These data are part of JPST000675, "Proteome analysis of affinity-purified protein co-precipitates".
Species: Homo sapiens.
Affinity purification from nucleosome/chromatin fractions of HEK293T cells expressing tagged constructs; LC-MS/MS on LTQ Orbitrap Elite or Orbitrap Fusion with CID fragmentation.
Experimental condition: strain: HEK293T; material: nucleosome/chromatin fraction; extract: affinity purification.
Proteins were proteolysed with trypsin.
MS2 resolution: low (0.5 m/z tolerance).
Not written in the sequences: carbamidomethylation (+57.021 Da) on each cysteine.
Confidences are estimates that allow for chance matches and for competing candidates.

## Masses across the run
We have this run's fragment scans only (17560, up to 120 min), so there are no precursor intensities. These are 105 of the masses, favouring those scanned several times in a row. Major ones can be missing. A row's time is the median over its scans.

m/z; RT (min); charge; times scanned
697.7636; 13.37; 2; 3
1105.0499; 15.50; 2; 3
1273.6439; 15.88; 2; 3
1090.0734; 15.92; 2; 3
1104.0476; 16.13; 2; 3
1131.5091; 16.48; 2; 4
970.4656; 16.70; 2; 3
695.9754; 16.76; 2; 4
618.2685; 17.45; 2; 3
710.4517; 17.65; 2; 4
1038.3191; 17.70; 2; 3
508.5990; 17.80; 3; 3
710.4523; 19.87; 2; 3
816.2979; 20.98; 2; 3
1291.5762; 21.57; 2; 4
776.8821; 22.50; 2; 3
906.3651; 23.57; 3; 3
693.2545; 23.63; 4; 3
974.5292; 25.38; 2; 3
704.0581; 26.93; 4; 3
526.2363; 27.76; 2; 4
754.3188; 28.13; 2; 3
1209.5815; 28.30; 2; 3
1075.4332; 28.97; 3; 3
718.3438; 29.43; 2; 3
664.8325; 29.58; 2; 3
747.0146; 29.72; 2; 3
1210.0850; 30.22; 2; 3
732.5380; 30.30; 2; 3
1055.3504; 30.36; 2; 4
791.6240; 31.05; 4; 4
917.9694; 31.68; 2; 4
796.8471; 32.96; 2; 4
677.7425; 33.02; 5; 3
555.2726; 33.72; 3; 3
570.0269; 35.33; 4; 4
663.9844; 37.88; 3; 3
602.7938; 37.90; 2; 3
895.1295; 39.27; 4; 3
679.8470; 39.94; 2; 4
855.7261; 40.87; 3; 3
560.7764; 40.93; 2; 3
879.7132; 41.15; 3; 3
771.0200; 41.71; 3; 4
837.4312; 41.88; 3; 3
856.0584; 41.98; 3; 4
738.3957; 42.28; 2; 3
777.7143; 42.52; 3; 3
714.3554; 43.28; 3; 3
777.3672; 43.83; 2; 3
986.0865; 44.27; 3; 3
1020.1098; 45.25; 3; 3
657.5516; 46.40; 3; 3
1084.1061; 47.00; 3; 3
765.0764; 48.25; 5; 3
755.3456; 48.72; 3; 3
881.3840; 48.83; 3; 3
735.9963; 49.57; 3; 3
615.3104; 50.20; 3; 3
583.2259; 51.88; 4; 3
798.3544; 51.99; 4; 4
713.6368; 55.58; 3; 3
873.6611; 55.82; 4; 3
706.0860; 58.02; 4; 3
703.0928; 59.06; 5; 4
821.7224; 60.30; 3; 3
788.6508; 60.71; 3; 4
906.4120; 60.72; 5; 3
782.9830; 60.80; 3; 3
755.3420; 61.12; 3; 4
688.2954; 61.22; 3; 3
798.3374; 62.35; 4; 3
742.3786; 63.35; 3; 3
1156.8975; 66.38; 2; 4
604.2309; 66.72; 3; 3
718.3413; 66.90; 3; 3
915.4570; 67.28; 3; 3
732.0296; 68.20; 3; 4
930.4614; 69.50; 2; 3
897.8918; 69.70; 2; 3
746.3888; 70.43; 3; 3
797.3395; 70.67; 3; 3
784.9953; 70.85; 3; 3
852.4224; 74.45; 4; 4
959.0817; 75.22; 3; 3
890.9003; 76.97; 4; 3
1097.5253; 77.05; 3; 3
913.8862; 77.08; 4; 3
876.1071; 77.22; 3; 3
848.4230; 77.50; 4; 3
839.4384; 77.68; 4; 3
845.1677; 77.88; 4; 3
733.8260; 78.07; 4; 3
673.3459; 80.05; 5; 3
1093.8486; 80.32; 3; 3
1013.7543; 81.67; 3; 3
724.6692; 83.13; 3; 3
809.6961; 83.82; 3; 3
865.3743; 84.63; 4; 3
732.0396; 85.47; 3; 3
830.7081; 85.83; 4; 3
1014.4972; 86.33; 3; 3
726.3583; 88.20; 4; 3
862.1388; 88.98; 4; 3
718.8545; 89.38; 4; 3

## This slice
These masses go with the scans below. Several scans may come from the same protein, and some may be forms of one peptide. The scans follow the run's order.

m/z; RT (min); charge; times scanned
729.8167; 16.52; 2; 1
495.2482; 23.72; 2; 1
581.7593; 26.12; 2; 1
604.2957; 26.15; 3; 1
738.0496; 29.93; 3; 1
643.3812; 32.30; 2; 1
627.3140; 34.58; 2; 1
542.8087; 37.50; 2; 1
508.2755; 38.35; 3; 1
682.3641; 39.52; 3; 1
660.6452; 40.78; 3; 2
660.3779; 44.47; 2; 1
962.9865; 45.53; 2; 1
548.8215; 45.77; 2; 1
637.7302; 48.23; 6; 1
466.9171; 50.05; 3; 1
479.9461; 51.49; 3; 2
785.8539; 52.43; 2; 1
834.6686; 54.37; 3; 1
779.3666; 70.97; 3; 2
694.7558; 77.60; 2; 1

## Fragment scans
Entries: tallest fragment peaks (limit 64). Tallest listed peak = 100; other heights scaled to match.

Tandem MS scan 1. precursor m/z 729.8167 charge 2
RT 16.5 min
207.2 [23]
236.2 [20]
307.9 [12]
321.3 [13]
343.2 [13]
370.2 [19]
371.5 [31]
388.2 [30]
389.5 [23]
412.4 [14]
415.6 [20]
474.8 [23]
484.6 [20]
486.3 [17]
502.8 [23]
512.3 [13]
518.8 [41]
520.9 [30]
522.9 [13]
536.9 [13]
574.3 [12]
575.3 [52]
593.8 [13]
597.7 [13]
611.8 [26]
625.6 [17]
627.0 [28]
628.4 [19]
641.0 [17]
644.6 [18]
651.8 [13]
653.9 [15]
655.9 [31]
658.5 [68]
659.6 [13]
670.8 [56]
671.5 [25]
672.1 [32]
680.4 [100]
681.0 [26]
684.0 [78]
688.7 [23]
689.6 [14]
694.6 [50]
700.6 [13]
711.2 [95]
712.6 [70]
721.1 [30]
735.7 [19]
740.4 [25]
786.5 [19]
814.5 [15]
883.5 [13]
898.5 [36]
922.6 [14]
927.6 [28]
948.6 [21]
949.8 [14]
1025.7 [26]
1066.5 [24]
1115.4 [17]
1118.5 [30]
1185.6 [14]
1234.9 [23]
Marked peaks: none made
Candidate sequences: unidentified

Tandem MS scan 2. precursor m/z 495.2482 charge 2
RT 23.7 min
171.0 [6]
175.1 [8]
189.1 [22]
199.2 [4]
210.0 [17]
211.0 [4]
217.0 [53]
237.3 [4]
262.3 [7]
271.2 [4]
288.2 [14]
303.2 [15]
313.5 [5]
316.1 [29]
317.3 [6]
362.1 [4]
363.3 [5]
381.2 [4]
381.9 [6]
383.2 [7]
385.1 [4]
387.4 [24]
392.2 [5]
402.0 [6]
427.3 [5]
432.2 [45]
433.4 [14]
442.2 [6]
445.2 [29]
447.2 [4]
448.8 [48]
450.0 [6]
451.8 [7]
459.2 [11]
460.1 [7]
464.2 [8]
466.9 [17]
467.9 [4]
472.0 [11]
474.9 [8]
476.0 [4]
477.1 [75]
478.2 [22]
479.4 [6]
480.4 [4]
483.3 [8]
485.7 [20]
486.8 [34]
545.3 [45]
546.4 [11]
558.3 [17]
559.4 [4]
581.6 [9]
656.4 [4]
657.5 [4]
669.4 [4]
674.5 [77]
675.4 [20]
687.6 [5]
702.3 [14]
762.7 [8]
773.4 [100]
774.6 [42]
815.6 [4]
Marked peaks: 175.1 -> y1; 189.1 -> a2; 217.0 -> b2; 288.2 -> a3; 303.2 -> y2; 316.1 -> b3; 387.4 -> y6 2+; 432.2 -> y3; 445.2 -> b4; 451.8 -> y7 2+; 545.3 -> y4; 546.4 -> y4 isotope; 558.3 -> b5; 559.4 -> b5 isotope; 669.4 -> b6-H2O; 674.5 -> y5; 675.4 -> y5 isotope; 773.4 -> y6; 774.6 -> y6 isotope
Candidate sequences:
#1 SEVELEQR (very high, 99%)

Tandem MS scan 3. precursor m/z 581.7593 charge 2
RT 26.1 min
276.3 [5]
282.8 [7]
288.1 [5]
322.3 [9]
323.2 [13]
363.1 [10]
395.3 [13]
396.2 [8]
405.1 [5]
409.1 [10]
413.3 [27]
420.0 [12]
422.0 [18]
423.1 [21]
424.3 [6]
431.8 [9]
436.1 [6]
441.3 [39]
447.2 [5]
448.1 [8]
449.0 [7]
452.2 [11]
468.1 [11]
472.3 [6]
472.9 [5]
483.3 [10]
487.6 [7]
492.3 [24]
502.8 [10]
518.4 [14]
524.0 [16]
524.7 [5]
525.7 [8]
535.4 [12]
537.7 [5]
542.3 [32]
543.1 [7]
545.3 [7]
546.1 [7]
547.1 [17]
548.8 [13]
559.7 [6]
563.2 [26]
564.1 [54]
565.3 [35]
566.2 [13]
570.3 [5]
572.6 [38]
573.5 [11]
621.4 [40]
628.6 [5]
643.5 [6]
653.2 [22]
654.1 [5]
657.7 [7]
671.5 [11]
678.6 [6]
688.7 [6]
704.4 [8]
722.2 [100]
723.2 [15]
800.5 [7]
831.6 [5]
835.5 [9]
Marked peaks: 276.3 -> y2; 363.1 -> y3; 413.3 -> a4; 441.3 -> b4; 492.3 -> y4; 542.3 -> b5; 543.1 -> b5 isotope; 572.6 -> precursor-H2O 2+; 621.4 -> y5; 671.5 -> b6; 704.4 -> y6-H2O; 722.2 -> y6; 723.2 -> y6 isotope; 800.5 -> b7; 835.5 -> y7
Candidate sequences:
#1 [-17.0265]-QDTITEESEK (very high, 99%)

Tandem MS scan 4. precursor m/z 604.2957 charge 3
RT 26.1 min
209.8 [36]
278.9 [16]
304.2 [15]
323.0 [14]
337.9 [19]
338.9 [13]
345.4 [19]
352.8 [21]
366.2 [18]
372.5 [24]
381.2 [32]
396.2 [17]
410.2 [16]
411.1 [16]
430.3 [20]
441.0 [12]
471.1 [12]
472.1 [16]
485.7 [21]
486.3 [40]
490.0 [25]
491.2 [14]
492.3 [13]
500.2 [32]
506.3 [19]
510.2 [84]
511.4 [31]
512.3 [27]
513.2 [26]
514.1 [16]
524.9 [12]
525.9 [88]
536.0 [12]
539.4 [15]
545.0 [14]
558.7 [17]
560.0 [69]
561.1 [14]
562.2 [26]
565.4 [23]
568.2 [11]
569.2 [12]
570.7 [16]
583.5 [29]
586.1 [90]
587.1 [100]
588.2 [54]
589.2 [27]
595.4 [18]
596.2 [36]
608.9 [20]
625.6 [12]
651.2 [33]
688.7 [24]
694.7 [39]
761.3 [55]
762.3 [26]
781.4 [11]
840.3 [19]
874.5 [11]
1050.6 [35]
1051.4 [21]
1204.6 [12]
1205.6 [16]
Marked peaks: 304.2 -> b5 2+; 490.0 -> b9 2+; 510.2 -> b4 or y9 2+; 569.2 -> b11 2+; 651.2 -> y12 2+; 840.3 -> y15 2+; 1204.6 -> y11
Candidate sequences:
#1 MLQHPGQVSASEEELR (high, 90%)

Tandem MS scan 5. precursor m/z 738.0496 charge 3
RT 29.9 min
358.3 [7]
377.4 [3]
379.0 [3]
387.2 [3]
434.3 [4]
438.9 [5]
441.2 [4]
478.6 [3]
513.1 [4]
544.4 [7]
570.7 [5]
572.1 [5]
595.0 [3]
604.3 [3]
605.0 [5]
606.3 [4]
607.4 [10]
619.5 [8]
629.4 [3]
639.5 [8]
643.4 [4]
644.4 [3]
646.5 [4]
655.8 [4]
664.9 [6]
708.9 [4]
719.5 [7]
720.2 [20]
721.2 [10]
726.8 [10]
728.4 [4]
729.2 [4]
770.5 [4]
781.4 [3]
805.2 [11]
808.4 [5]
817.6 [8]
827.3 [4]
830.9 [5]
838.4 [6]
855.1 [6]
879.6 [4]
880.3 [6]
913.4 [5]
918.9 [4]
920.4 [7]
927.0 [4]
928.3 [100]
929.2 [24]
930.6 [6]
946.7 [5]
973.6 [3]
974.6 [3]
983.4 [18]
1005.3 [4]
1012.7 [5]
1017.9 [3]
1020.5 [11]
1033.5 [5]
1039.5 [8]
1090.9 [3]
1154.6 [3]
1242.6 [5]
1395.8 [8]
Marked peaks: 358.3 -> b4; 377.4 -> y3; 639.5 -> b7; 646.5 -> y5; 726.8 -> b15 2+; 817.6 -> y8; 928.3 -> y18 2+; 946.7 -> y9; 983.4 -> b20 2+ or y19-H2O 2+; 1020.5 -> y20 2+; 1395.8 -> b14
Candidate sequences:
#1 ATGQPPSKEGLEAEGGGLRETK (high, 90%)

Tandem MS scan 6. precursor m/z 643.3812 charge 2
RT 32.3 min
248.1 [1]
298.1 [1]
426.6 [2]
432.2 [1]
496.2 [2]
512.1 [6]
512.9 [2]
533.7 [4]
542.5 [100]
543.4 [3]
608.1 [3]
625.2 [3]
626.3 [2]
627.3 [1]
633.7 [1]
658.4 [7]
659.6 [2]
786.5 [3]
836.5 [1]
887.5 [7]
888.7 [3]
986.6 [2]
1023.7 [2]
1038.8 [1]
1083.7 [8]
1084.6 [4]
Marked peaks: 542.5 -> y10 2+; 608.1 -> y11 2+; 658.4 -> y6; 659.6 -> y6 isotope; 786.5 -> y7; 887.5 -> y8; 888.7 -> y8 isotope; 986.6 -> y9; 1083.7 -> y10; 1084.6 -> y10 isotope
Candidate sequences:
#1 AMPVTKPITVTK (very high, 99%)

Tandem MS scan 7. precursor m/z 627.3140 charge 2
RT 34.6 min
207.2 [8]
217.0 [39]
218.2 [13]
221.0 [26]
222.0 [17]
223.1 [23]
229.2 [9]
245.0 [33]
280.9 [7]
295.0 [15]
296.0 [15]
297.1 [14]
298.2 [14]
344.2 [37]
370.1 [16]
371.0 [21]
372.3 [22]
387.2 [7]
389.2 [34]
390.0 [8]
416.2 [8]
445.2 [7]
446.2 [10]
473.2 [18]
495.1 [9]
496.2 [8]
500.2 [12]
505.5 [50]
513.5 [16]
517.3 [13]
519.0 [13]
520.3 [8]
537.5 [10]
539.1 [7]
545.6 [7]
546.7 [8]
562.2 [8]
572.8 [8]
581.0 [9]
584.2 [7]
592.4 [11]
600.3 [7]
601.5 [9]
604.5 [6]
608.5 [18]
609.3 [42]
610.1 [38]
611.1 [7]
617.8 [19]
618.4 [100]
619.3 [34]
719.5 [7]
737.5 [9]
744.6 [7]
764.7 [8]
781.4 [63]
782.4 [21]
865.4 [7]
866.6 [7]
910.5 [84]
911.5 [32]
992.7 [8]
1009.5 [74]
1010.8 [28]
Marked peaks: 217.0 -> a2; 245.0 -> b2; 344.2 -> b3; 372.3 -> y3-NH3; 389.2 -> y3; 445.2 -> a4; 473.2 -> b4; 500.2 -> y4-NH3; 505.5 -> y8 2+; 517.3 -> y4; 600.3 -> y5-H2O; 737.5 -> b6; 781.4 -> y6; 782.4 -> y6 isotope; 865.4 -> b7; 910.5 -> y7; 911.5 -> y7 isotope; 1009.5 -> y8
Candidate sequences:
#1 MLVEYTQNQK (very high, 99%)

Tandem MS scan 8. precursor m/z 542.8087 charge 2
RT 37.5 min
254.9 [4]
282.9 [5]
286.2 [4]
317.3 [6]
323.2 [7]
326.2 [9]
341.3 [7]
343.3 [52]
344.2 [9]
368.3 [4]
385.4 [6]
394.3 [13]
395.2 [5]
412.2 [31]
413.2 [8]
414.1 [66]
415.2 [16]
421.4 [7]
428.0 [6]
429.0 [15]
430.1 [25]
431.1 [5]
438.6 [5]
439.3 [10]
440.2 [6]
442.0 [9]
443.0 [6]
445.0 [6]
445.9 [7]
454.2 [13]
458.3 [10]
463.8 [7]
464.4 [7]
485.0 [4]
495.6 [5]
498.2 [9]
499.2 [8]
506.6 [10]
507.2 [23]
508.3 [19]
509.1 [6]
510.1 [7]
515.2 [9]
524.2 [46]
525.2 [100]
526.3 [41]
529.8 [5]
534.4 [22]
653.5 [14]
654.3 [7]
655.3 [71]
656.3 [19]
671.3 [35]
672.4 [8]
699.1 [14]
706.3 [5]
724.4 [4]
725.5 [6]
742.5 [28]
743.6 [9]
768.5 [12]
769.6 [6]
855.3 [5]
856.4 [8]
Marked peaks: 317.3 -> b4; 326.2 -> y3-NH3; 343.3 -> y3; 412.2 -> b5-H2O; 413.2 -> b5-H2O isotope; 414.1 -> y4; 415.2 -> y4 isotope; 430.1 -> b5; 431.1 -> b5 isotope; 507.2 -> y10 2+; 525.2 -> b6-H2O or y5-NH3; 653.5 -> b7-H2O; 655.3 -> y6; 656.3 -> y6 isotope; 671.3 -> b7; 672.4 -> b7 isotope; 724.4 -> b8-H2O; 725.5 -> b8-NH3; 742.5 -> b8; 743.6 -> b8 isotope; 768.5 -> y7; 769.6 -> y7 isotope; 855.3 -> y8
Candidate sequences:
#1 ASASLLQAPAR (very high, 99%)

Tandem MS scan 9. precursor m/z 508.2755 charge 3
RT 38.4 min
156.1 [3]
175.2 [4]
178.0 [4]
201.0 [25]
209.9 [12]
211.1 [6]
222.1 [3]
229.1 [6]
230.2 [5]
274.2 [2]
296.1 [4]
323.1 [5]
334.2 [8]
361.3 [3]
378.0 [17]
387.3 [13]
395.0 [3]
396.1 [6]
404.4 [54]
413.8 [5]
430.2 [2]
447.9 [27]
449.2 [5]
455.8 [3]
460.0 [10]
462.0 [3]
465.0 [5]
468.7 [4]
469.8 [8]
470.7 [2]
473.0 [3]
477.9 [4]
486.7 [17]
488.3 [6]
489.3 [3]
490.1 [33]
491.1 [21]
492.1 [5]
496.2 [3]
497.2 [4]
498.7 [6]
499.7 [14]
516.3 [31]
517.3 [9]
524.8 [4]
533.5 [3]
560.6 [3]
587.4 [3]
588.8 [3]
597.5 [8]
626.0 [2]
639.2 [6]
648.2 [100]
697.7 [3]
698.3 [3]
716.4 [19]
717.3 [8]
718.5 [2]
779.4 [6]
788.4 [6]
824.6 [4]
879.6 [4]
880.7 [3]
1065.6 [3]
Marked peaks: 175.2 -> y1; 201.0 -> a2; 229.1 -> b2; 274.2 -> y2; 387.3 -> y3; 404.4 -> y6 2+; 460.0 -> y7-H2O 2+; 516.3 -> y4; 517.3 -> y4 isotope; 533.5 -> y8 2+; 587.4 -> b5; 597.5 -> y9 2+; 648.2 -> y10 2+; 716.4 -> b6; 717.3 -> b6 isotope; 1065.6 -> y8
Candidate sequences:
#1 DITKEEYKEIVR (very high, 98%)

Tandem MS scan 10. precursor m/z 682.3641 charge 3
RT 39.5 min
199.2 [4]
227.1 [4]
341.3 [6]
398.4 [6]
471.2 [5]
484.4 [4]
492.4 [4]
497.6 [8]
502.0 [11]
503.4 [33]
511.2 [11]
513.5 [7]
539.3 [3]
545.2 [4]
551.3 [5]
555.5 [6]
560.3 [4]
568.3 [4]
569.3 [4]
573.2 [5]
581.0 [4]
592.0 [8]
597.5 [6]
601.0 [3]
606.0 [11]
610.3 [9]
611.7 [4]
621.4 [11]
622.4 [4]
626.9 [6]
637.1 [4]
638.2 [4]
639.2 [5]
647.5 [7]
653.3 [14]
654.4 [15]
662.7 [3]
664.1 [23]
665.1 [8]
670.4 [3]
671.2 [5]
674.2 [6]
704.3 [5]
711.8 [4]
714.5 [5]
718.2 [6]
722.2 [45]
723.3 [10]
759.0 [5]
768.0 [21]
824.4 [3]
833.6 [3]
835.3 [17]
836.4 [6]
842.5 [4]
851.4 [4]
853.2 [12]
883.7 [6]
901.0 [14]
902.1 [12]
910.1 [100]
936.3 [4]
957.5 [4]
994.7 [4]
Relative to scan 3, this peptide measures about 882.57 Da heavier. The peaks in common include scan 3's y5, y6 and y7.
Marked peaks: 199.2 -> a2; 227.1 -> b2; 341.3 -> b3; 497.6 -> b9 2+; 511.2 -> b5; 555.5 -> b10 2+; 606.0 -> b11 2+; 610.3 -> b6; 621.4 -> y5; 622.4 -> y5 isotope; 653.3 -> b12-H2O 2+; 654.4 -> y11 2+; 718.2 -> y12 2+; 722.2 -> y6; 723.3 -> y6 isotope; 768.0 -> y13 2+; 824.4 -> y14 2+; 835.3 -> y7; 836.4 -> y7 isotope; 853.2 -> y15 2+; 901.0 -> y16-H2O 2+; 910.1 -> y16 2+; 936.3 -> y8; 994.7 -> b9
Candidate sequences:
#1 IINGIVQKQDTITEESEK (very high, 99%)

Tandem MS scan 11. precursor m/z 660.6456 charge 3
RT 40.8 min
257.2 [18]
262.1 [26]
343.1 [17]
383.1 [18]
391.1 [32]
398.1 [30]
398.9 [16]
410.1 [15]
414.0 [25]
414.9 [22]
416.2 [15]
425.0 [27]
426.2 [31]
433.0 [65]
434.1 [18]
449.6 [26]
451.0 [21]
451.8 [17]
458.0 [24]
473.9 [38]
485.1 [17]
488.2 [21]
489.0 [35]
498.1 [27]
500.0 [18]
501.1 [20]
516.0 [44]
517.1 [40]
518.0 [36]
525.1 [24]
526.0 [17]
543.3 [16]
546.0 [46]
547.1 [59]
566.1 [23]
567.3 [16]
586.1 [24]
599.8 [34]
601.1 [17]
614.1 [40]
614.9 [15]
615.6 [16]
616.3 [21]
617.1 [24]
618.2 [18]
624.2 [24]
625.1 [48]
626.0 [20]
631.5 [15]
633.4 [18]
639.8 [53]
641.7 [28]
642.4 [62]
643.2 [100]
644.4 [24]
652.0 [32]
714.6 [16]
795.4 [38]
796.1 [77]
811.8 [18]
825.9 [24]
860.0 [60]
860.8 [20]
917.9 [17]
Marked peaks: 262.1 -> b2; 391.1 -> b3; 489.0 -> y9 2+; 614.1 -> y11 2+; 616.3 -> y5; 795.4 -> y14 2+; 860.0 -> y15 2+
Candidate sequences:
#1 M[+15.9949]NEYTVHLGSDTLGDRR (very low, 35%)

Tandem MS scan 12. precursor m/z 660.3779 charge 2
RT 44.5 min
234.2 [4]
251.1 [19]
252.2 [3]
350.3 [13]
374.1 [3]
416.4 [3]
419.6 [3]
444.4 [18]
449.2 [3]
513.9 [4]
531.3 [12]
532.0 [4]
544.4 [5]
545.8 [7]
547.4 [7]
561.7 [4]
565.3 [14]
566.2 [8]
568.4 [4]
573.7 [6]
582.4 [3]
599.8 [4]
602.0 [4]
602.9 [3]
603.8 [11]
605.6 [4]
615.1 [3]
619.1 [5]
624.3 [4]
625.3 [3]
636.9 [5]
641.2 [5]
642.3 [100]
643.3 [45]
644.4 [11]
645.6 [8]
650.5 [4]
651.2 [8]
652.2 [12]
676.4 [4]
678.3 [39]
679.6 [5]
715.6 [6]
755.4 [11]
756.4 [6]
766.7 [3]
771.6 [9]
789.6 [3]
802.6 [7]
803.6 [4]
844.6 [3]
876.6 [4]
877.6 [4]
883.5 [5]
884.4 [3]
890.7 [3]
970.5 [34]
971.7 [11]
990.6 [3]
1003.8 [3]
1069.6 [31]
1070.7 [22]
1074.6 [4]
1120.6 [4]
Marked peaks: 251.1 -> b2; 350.3 -> b3; 547.4 -> b5-H2O; 565.3 -> b5; 603.8 -> y11 2+; 642.3 -> y6; 643.3 -> y6 isotope; 678.3 -> b6; 755.4 -> y7; 756.4 -> y7 isotope; 883.5 -> y8; 884.4 -> y8 isotope; 970.5 -> y9; 1069.6 -> y10; 1070.7 -> y10 isotope; 1074.6 -> b10
Candidate sequences:
#1 LHVSQIPPMAVK (very high, 99%)

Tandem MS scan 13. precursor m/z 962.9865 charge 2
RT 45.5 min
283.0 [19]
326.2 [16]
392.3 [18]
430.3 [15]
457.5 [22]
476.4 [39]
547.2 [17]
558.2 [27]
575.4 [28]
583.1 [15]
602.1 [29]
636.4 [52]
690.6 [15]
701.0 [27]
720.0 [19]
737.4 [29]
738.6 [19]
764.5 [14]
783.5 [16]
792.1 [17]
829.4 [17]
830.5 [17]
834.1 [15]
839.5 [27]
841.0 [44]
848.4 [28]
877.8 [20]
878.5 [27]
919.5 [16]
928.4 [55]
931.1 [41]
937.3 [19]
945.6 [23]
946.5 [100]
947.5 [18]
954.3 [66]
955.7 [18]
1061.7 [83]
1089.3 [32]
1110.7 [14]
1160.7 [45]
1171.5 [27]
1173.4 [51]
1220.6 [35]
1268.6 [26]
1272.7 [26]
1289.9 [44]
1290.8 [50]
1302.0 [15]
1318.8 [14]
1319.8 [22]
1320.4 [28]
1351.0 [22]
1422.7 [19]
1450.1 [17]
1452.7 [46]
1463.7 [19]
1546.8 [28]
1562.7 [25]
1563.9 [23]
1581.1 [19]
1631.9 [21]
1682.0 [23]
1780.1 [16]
Against scan 7, this peptide measures about 671.35 Da heavier. Recurring here: scan 7's b6. Shifted by that mass, divided by the ion's charge: scan 7's y6 to 1452.7 (y12 here), y8 2+ to 841.0 (y14 2+ here).
Marked peaks: 326.2 -> b3-H2O; 476.4 -> y4; 575.4 -> y5; 636.4 -> b5; 690.6 -> y6; 737.4 -> b6; 841.0 -> y14 2+; 848.4 -> b7-NH3; 946.5 -> y8; 947.5 -> y8 isotope; 954.3 -> precursor-H2O 2+; 1272.7 -> y11-NH3; 1289.9 -> y11; 1452.7 -> y12; 1562.7 -> b13; 1631.9 -> b14-H2O
Candidate sequences:
#1 MLVEYTQNQKDVLSEK (very high, 99%)

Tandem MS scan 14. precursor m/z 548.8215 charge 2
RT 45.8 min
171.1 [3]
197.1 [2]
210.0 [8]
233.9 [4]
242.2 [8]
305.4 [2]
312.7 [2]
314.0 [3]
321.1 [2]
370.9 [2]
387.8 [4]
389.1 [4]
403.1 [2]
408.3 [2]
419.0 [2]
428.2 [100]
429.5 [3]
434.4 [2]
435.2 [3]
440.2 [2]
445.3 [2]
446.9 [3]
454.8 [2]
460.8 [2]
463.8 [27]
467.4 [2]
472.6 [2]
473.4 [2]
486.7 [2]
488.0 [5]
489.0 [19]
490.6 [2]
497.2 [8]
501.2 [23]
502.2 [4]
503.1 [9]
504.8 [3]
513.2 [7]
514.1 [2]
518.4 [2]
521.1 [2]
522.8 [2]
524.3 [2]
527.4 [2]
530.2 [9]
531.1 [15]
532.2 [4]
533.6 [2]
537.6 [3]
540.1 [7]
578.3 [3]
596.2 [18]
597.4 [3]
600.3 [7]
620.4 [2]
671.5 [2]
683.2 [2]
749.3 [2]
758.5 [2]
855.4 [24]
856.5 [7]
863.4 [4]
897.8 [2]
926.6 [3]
Marked peaks: 171.1 -> b2; 242.2 -> b3; 428.2 -> y9 2+; 463.8 -> y10 2+; 497.2 -> b6; 501.2 -> y5; 502.2 -> y5 isotope; 578.3 -> b7-H2O; 596.2 -> b7; 597.4 -> b7 isotope; 600.3 -> y6; 671.5 -> y7; 758.5 -> y8; 855.4 -> y9; 856.5 -> y9 isotope; 863.4 -> b10; 926.6 -> y10
Candidate sequences:
#1 GLAPSAVPGLSK (very high, 99%)

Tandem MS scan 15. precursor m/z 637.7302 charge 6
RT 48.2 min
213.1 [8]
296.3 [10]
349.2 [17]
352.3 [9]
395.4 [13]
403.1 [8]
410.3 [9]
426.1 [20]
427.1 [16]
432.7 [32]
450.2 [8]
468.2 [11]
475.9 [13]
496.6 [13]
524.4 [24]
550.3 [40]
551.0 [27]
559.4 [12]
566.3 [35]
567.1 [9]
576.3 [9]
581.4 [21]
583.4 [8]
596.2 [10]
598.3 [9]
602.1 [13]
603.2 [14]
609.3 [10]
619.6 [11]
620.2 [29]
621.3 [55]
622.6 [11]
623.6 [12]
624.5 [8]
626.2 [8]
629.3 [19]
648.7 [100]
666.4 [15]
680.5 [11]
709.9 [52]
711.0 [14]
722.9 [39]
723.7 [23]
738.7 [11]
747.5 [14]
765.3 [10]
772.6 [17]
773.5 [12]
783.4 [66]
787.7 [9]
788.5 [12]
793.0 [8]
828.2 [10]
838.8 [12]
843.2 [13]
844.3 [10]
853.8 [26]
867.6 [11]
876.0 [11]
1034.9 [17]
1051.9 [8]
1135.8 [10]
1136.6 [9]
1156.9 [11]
Marked peaks: 213.1 -> b2; 450.2 -> y8 2+; 550.3 -> y10 2+; 559.4 -> y5; 648.7 -> y12 2+; 853.8 -> y24 3+; 1135.8 -> b11; 1136.6 -> b11 isotope
Candidate sequences:
#1 LVTVTKPVPVTKPVTVSRPIVVSKPVTVSRPIAISR (high, 90%)

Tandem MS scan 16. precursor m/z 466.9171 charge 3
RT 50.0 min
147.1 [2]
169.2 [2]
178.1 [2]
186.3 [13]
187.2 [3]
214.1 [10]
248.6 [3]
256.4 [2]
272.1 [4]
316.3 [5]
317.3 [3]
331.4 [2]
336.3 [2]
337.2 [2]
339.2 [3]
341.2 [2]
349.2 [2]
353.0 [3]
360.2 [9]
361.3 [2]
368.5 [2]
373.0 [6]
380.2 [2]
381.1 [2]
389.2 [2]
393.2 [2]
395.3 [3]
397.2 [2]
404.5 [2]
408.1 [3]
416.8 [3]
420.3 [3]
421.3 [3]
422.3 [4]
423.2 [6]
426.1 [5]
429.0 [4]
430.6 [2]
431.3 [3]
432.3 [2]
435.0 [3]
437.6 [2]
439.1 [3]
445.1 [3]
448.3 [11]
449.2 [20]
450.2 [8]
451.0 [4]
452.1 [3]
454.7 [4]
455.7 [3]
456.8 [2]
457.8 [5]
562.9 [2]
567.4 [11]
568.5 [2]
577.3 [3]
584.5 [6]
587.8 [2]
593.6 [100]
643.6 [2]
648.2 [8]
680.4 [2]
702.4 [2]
Marked peaks: 147.1 -> y1; 186.3 -> a2; 214.1 -> b2; 360.2 -> b6 2+; 395.3 -> y3; 448.3 -> y4-H2O; 449.2 -> y4-NH3; 450.2 -> y4-NH3 isotope; 567.4 -> y5; 568.5 -> y5 isotope; 593.6 -> y10 2+; 680.4 -> y6
Candidate sequences:
#1 NVGREYLTAFTK (very high, 99%)

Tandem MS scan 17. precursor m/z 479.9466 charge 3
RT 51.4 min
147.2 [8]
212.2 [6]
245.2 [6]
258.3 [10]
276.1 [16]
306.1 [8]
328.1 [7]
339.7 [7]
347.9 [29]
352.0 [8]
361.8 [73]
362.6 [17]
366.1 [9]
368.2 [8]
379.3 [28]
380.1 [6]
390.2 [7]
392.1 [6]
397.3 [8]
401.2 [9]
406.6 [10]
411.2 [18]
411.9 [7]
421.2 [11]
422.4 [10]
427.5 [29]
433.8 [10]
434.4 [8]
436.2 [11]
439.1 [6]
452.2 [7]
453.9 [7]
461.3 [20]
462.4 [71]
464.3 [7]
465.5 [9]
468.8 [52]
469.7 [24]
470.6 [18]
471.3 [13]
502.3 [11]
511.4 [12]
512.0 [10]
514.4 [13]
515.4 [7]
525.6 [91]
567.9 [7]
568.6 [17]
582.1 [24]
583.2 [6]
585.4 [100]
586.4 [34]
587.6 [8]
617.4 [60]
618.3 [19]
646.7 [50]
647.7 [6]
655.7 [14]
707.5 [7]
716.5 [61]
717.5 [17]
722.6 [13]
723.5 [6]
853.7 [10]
Marked peaks: 147.2 -> y1; 276.1 -> y2; 361.8 -> b6 2+; 401.2 -> b3; 411.2 -> b7 2+; 427.5 -> y7 2+; 453.9 -> y8-H2O 2+; 468.8 -> b8 2+; 502.3 -> y4; 514.4 -> b4; 525.6 -> b9 2+; 582.1 -> b10 2+; 585.4 -> b5; 586.4 -> b5 isotope; 617.4 -> y5; 618.3 -> y5 isotope; 646.7 -> b11 2+; 716.5 -> y6; 717.5 -> y6 isotope
Candidate sequences:
#1 RMLLAHVDLIEK (very high, 99%)

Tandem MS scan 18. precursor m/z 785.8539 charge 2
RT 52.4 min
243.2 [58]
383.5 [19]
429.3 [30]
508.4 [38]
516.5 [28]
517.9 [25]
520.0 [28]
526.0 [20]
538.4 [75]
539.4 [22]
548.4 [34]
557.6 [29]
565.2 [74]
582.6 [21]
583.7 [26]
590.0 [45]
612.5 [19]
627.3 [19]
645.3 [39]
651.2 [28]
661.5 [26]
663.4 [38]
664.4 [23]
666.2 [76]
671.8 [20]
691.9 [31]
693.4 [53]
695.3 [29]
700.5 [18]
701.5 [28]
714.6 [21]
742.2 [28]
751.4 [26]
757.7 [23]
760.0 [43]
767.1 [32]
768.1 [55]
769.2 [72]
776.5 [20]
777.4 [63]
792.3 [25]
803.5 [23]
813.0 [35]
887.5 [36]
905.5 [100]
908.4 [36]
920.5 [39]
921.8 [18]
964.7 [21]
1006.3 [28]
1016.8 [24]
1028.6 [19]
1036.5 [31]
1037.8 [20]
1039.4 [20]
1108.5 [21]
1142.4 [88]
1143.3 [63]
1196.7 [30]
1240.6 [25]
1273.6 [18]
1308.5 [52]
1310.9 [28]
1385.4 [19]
Marked peaks: 243.2 -> b2; 429.3 -> b4; 565.2 -> y5; 645.3 -> b6-H2O; 663.4 -> b6; 666.2 -> y6; 887.5 -> b8-H2O; 905.5 -> b8; 908.4 -> y8; 1142.4 -> y10; 1143.3 -> y10 isotope
Candidate sequences:
#1 LESVSFNQTGPYND (very high, 99%)

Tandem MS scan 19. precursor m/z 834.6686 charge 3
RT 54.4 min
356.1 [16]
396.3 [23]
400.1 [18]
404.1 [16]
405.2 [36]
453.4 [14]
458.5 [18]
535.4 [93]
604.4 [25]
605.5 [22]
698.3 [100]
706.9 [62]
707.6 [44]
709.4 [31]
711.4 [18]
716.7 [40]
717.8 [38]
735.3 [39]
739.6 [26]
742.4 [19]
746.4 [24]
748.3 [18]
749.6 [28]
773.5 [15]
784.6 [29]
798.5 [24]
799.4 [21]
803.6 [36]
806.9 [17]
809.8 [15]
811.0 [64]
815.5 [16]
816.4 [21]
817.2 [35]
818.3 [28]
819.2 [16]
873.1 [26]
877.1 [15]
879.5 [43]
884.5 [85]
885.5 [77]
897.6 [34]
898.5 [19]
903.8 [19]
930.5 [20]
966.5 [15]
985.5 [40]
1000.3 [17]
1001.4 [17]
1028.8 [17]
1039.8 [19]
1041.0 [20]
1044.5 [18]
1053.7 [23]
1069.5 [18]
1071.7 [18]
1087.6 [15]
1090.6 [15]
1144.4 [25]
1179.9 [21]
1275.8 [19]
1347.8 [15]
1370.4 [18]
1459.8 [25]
Marked peaks: 458.5 -> b4; 535.4 -> y4; 698.3 -> y5; 803.6 -> y13 2+; 809.8 -> b13 2+; 879.5 -> b7-H2O; 884.5 -> y7; 897.6 -> b7; 898.5 -> b7 isotope; 1041.0 -> b17 2+; 1044.5 -> y8; 1069.5 -> b9; 1144.4 -> y18 2+
Candidate sequences:
#1 TIDQFEYDGCDNCDAYLQM[+15.9949]K (high, 90%)

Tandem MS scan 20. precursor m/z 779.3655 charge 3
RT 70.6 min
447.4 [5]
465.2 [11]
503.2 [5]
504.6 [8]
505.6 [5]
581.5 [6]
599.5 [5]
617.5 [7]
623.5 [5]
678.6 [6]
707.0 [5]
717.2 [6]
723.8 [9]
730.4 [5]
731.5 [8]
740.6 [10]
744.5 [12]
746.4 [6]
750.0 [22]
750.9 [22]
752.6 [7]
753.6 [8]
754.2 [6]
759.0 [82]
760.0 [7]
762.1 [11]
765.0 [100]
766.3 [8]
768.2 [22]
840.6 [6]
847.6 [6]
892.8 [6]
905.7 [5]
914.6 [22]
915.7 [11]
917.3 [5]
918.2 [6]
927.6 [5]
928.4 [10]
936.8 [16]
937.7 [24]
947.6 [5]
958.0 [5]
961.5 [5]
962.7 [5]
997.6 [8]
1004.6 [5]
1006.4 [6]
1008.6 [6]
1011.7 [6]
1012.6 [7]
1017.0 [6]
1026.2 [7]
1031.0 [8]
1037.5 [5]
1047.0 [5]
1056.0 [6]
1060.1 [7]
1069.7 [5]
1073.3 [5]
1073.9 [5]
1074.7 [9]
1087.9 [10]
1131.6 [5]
Marked peaks: none made
Candidate sequences: no reliable match

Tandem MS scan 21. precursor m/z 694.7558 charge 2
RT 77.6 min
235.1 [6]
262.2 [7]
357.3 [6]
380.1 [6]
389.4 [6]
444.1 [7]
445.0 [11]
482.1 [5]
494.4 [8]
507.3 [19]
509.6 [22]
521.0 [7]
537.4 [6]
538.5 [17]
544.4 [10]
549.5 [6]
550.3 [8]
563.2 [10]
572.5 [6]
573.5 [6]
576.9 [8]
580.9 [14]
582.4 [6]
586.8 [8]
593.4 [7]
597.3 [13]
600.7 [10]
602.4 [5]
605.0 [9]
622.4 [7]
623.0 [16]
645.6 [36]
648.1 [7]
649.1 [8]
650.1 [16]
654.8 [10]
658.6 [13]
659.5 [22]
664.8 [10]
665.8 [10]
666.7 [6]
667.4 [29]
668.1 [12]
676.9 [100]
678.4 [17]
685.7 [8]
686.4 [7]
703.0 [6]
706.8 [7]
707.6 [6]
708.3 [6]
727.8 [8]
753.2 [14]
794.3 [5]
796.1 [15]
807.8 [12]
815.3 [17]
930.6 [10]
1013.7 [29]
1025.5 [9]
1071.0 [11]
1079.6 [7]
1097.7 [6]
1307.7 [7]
Marked peaks: none made
Candidate sequences: no peptide assigned

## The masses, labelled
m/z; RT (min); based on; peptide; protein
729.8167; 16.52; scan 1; unlabelled; -
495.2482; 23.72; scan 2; SEVELEQR; REXO1
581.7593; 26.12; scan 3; [-17.0265]-QDTITEESEK; PCF11
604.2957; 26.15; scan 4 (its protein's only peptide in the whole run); MLQHPGQVSASEEELR; ATF3 (rests on one peptide)
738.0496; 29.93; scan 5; ATGQPPSKEGLEAEGGGLRETK; REXO1
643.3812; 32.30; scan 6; AMPVTKPITVTK; ZNF512B
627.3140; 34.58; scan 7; MLVEYTQNQK; RPRD1B
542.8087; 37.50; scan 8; ASASLLQAPAR; REXO1
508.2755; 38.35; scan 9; DITKEEYKEIVR; SCAF11
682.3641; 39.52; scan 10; IINGIVQKQDTITEESEK; PCF11
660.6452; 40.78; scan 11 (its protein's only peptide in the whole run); M[+15.9949]NEYTVHLGSDTLGDRR (only a guess); KLK7, if the peptide is right (rests on one peptide)
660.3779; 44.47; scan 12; LHVSQIPPMAVK; PCF11
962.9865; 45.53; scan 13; MLVEYTQNQKDVLSEK; RPRD1B
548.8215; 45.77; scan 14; GLAPSAVPGLSK; REXO1
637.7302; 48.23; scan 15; LVTVTKPVPVTKPVTVSRPIVVSKPVTVSRPIAISR; ZNF512B
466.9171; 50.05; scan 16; NVGREYLTAFTK; PCF11
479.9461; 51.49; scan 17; RMLLAHVDLIEK; POLR2L
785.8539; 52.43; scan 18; LESVSFNQTGPYND; PCF11
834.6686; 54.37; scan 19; TIDQFEYDGCDNCDAYLQM[+15.9949]K; SUPT4H1
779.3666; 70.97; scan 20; unlabelled; -
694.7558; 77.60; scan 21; unlabelled; -

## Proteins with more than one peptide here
- Scans 2, 5, 8 and 14: 4 peptides of RNA exonuclease 1 homolog (REXO1, Q8N1G1). These scans cover residues 100-107, 317-338, 704-714 and 873-884 of its 1221 residues.
- Scans 3, 10, 12, 16 and 18: 5 peptides of Pre-mRNA cleavage complex 2 protein Pcf11 (PCF11, O94913). These scans cover residues 83-94, 256-267, 449-466 and 1124-1137 of its 1555 residues.
- Scans 6 and 15: 2 peptides of Zinc finger protein 512B (ZNF512B, Q96KM6). These scans cover residues 251-262 and 281-316 of its 892 residues.
- Scans 7 and 13: 2 peptides of Regulation of nuclear pre-mRNA domain-containing protein 1B (RPRD1B, Q9NQG5). These scans cover residues 257-272 of its 326 residues.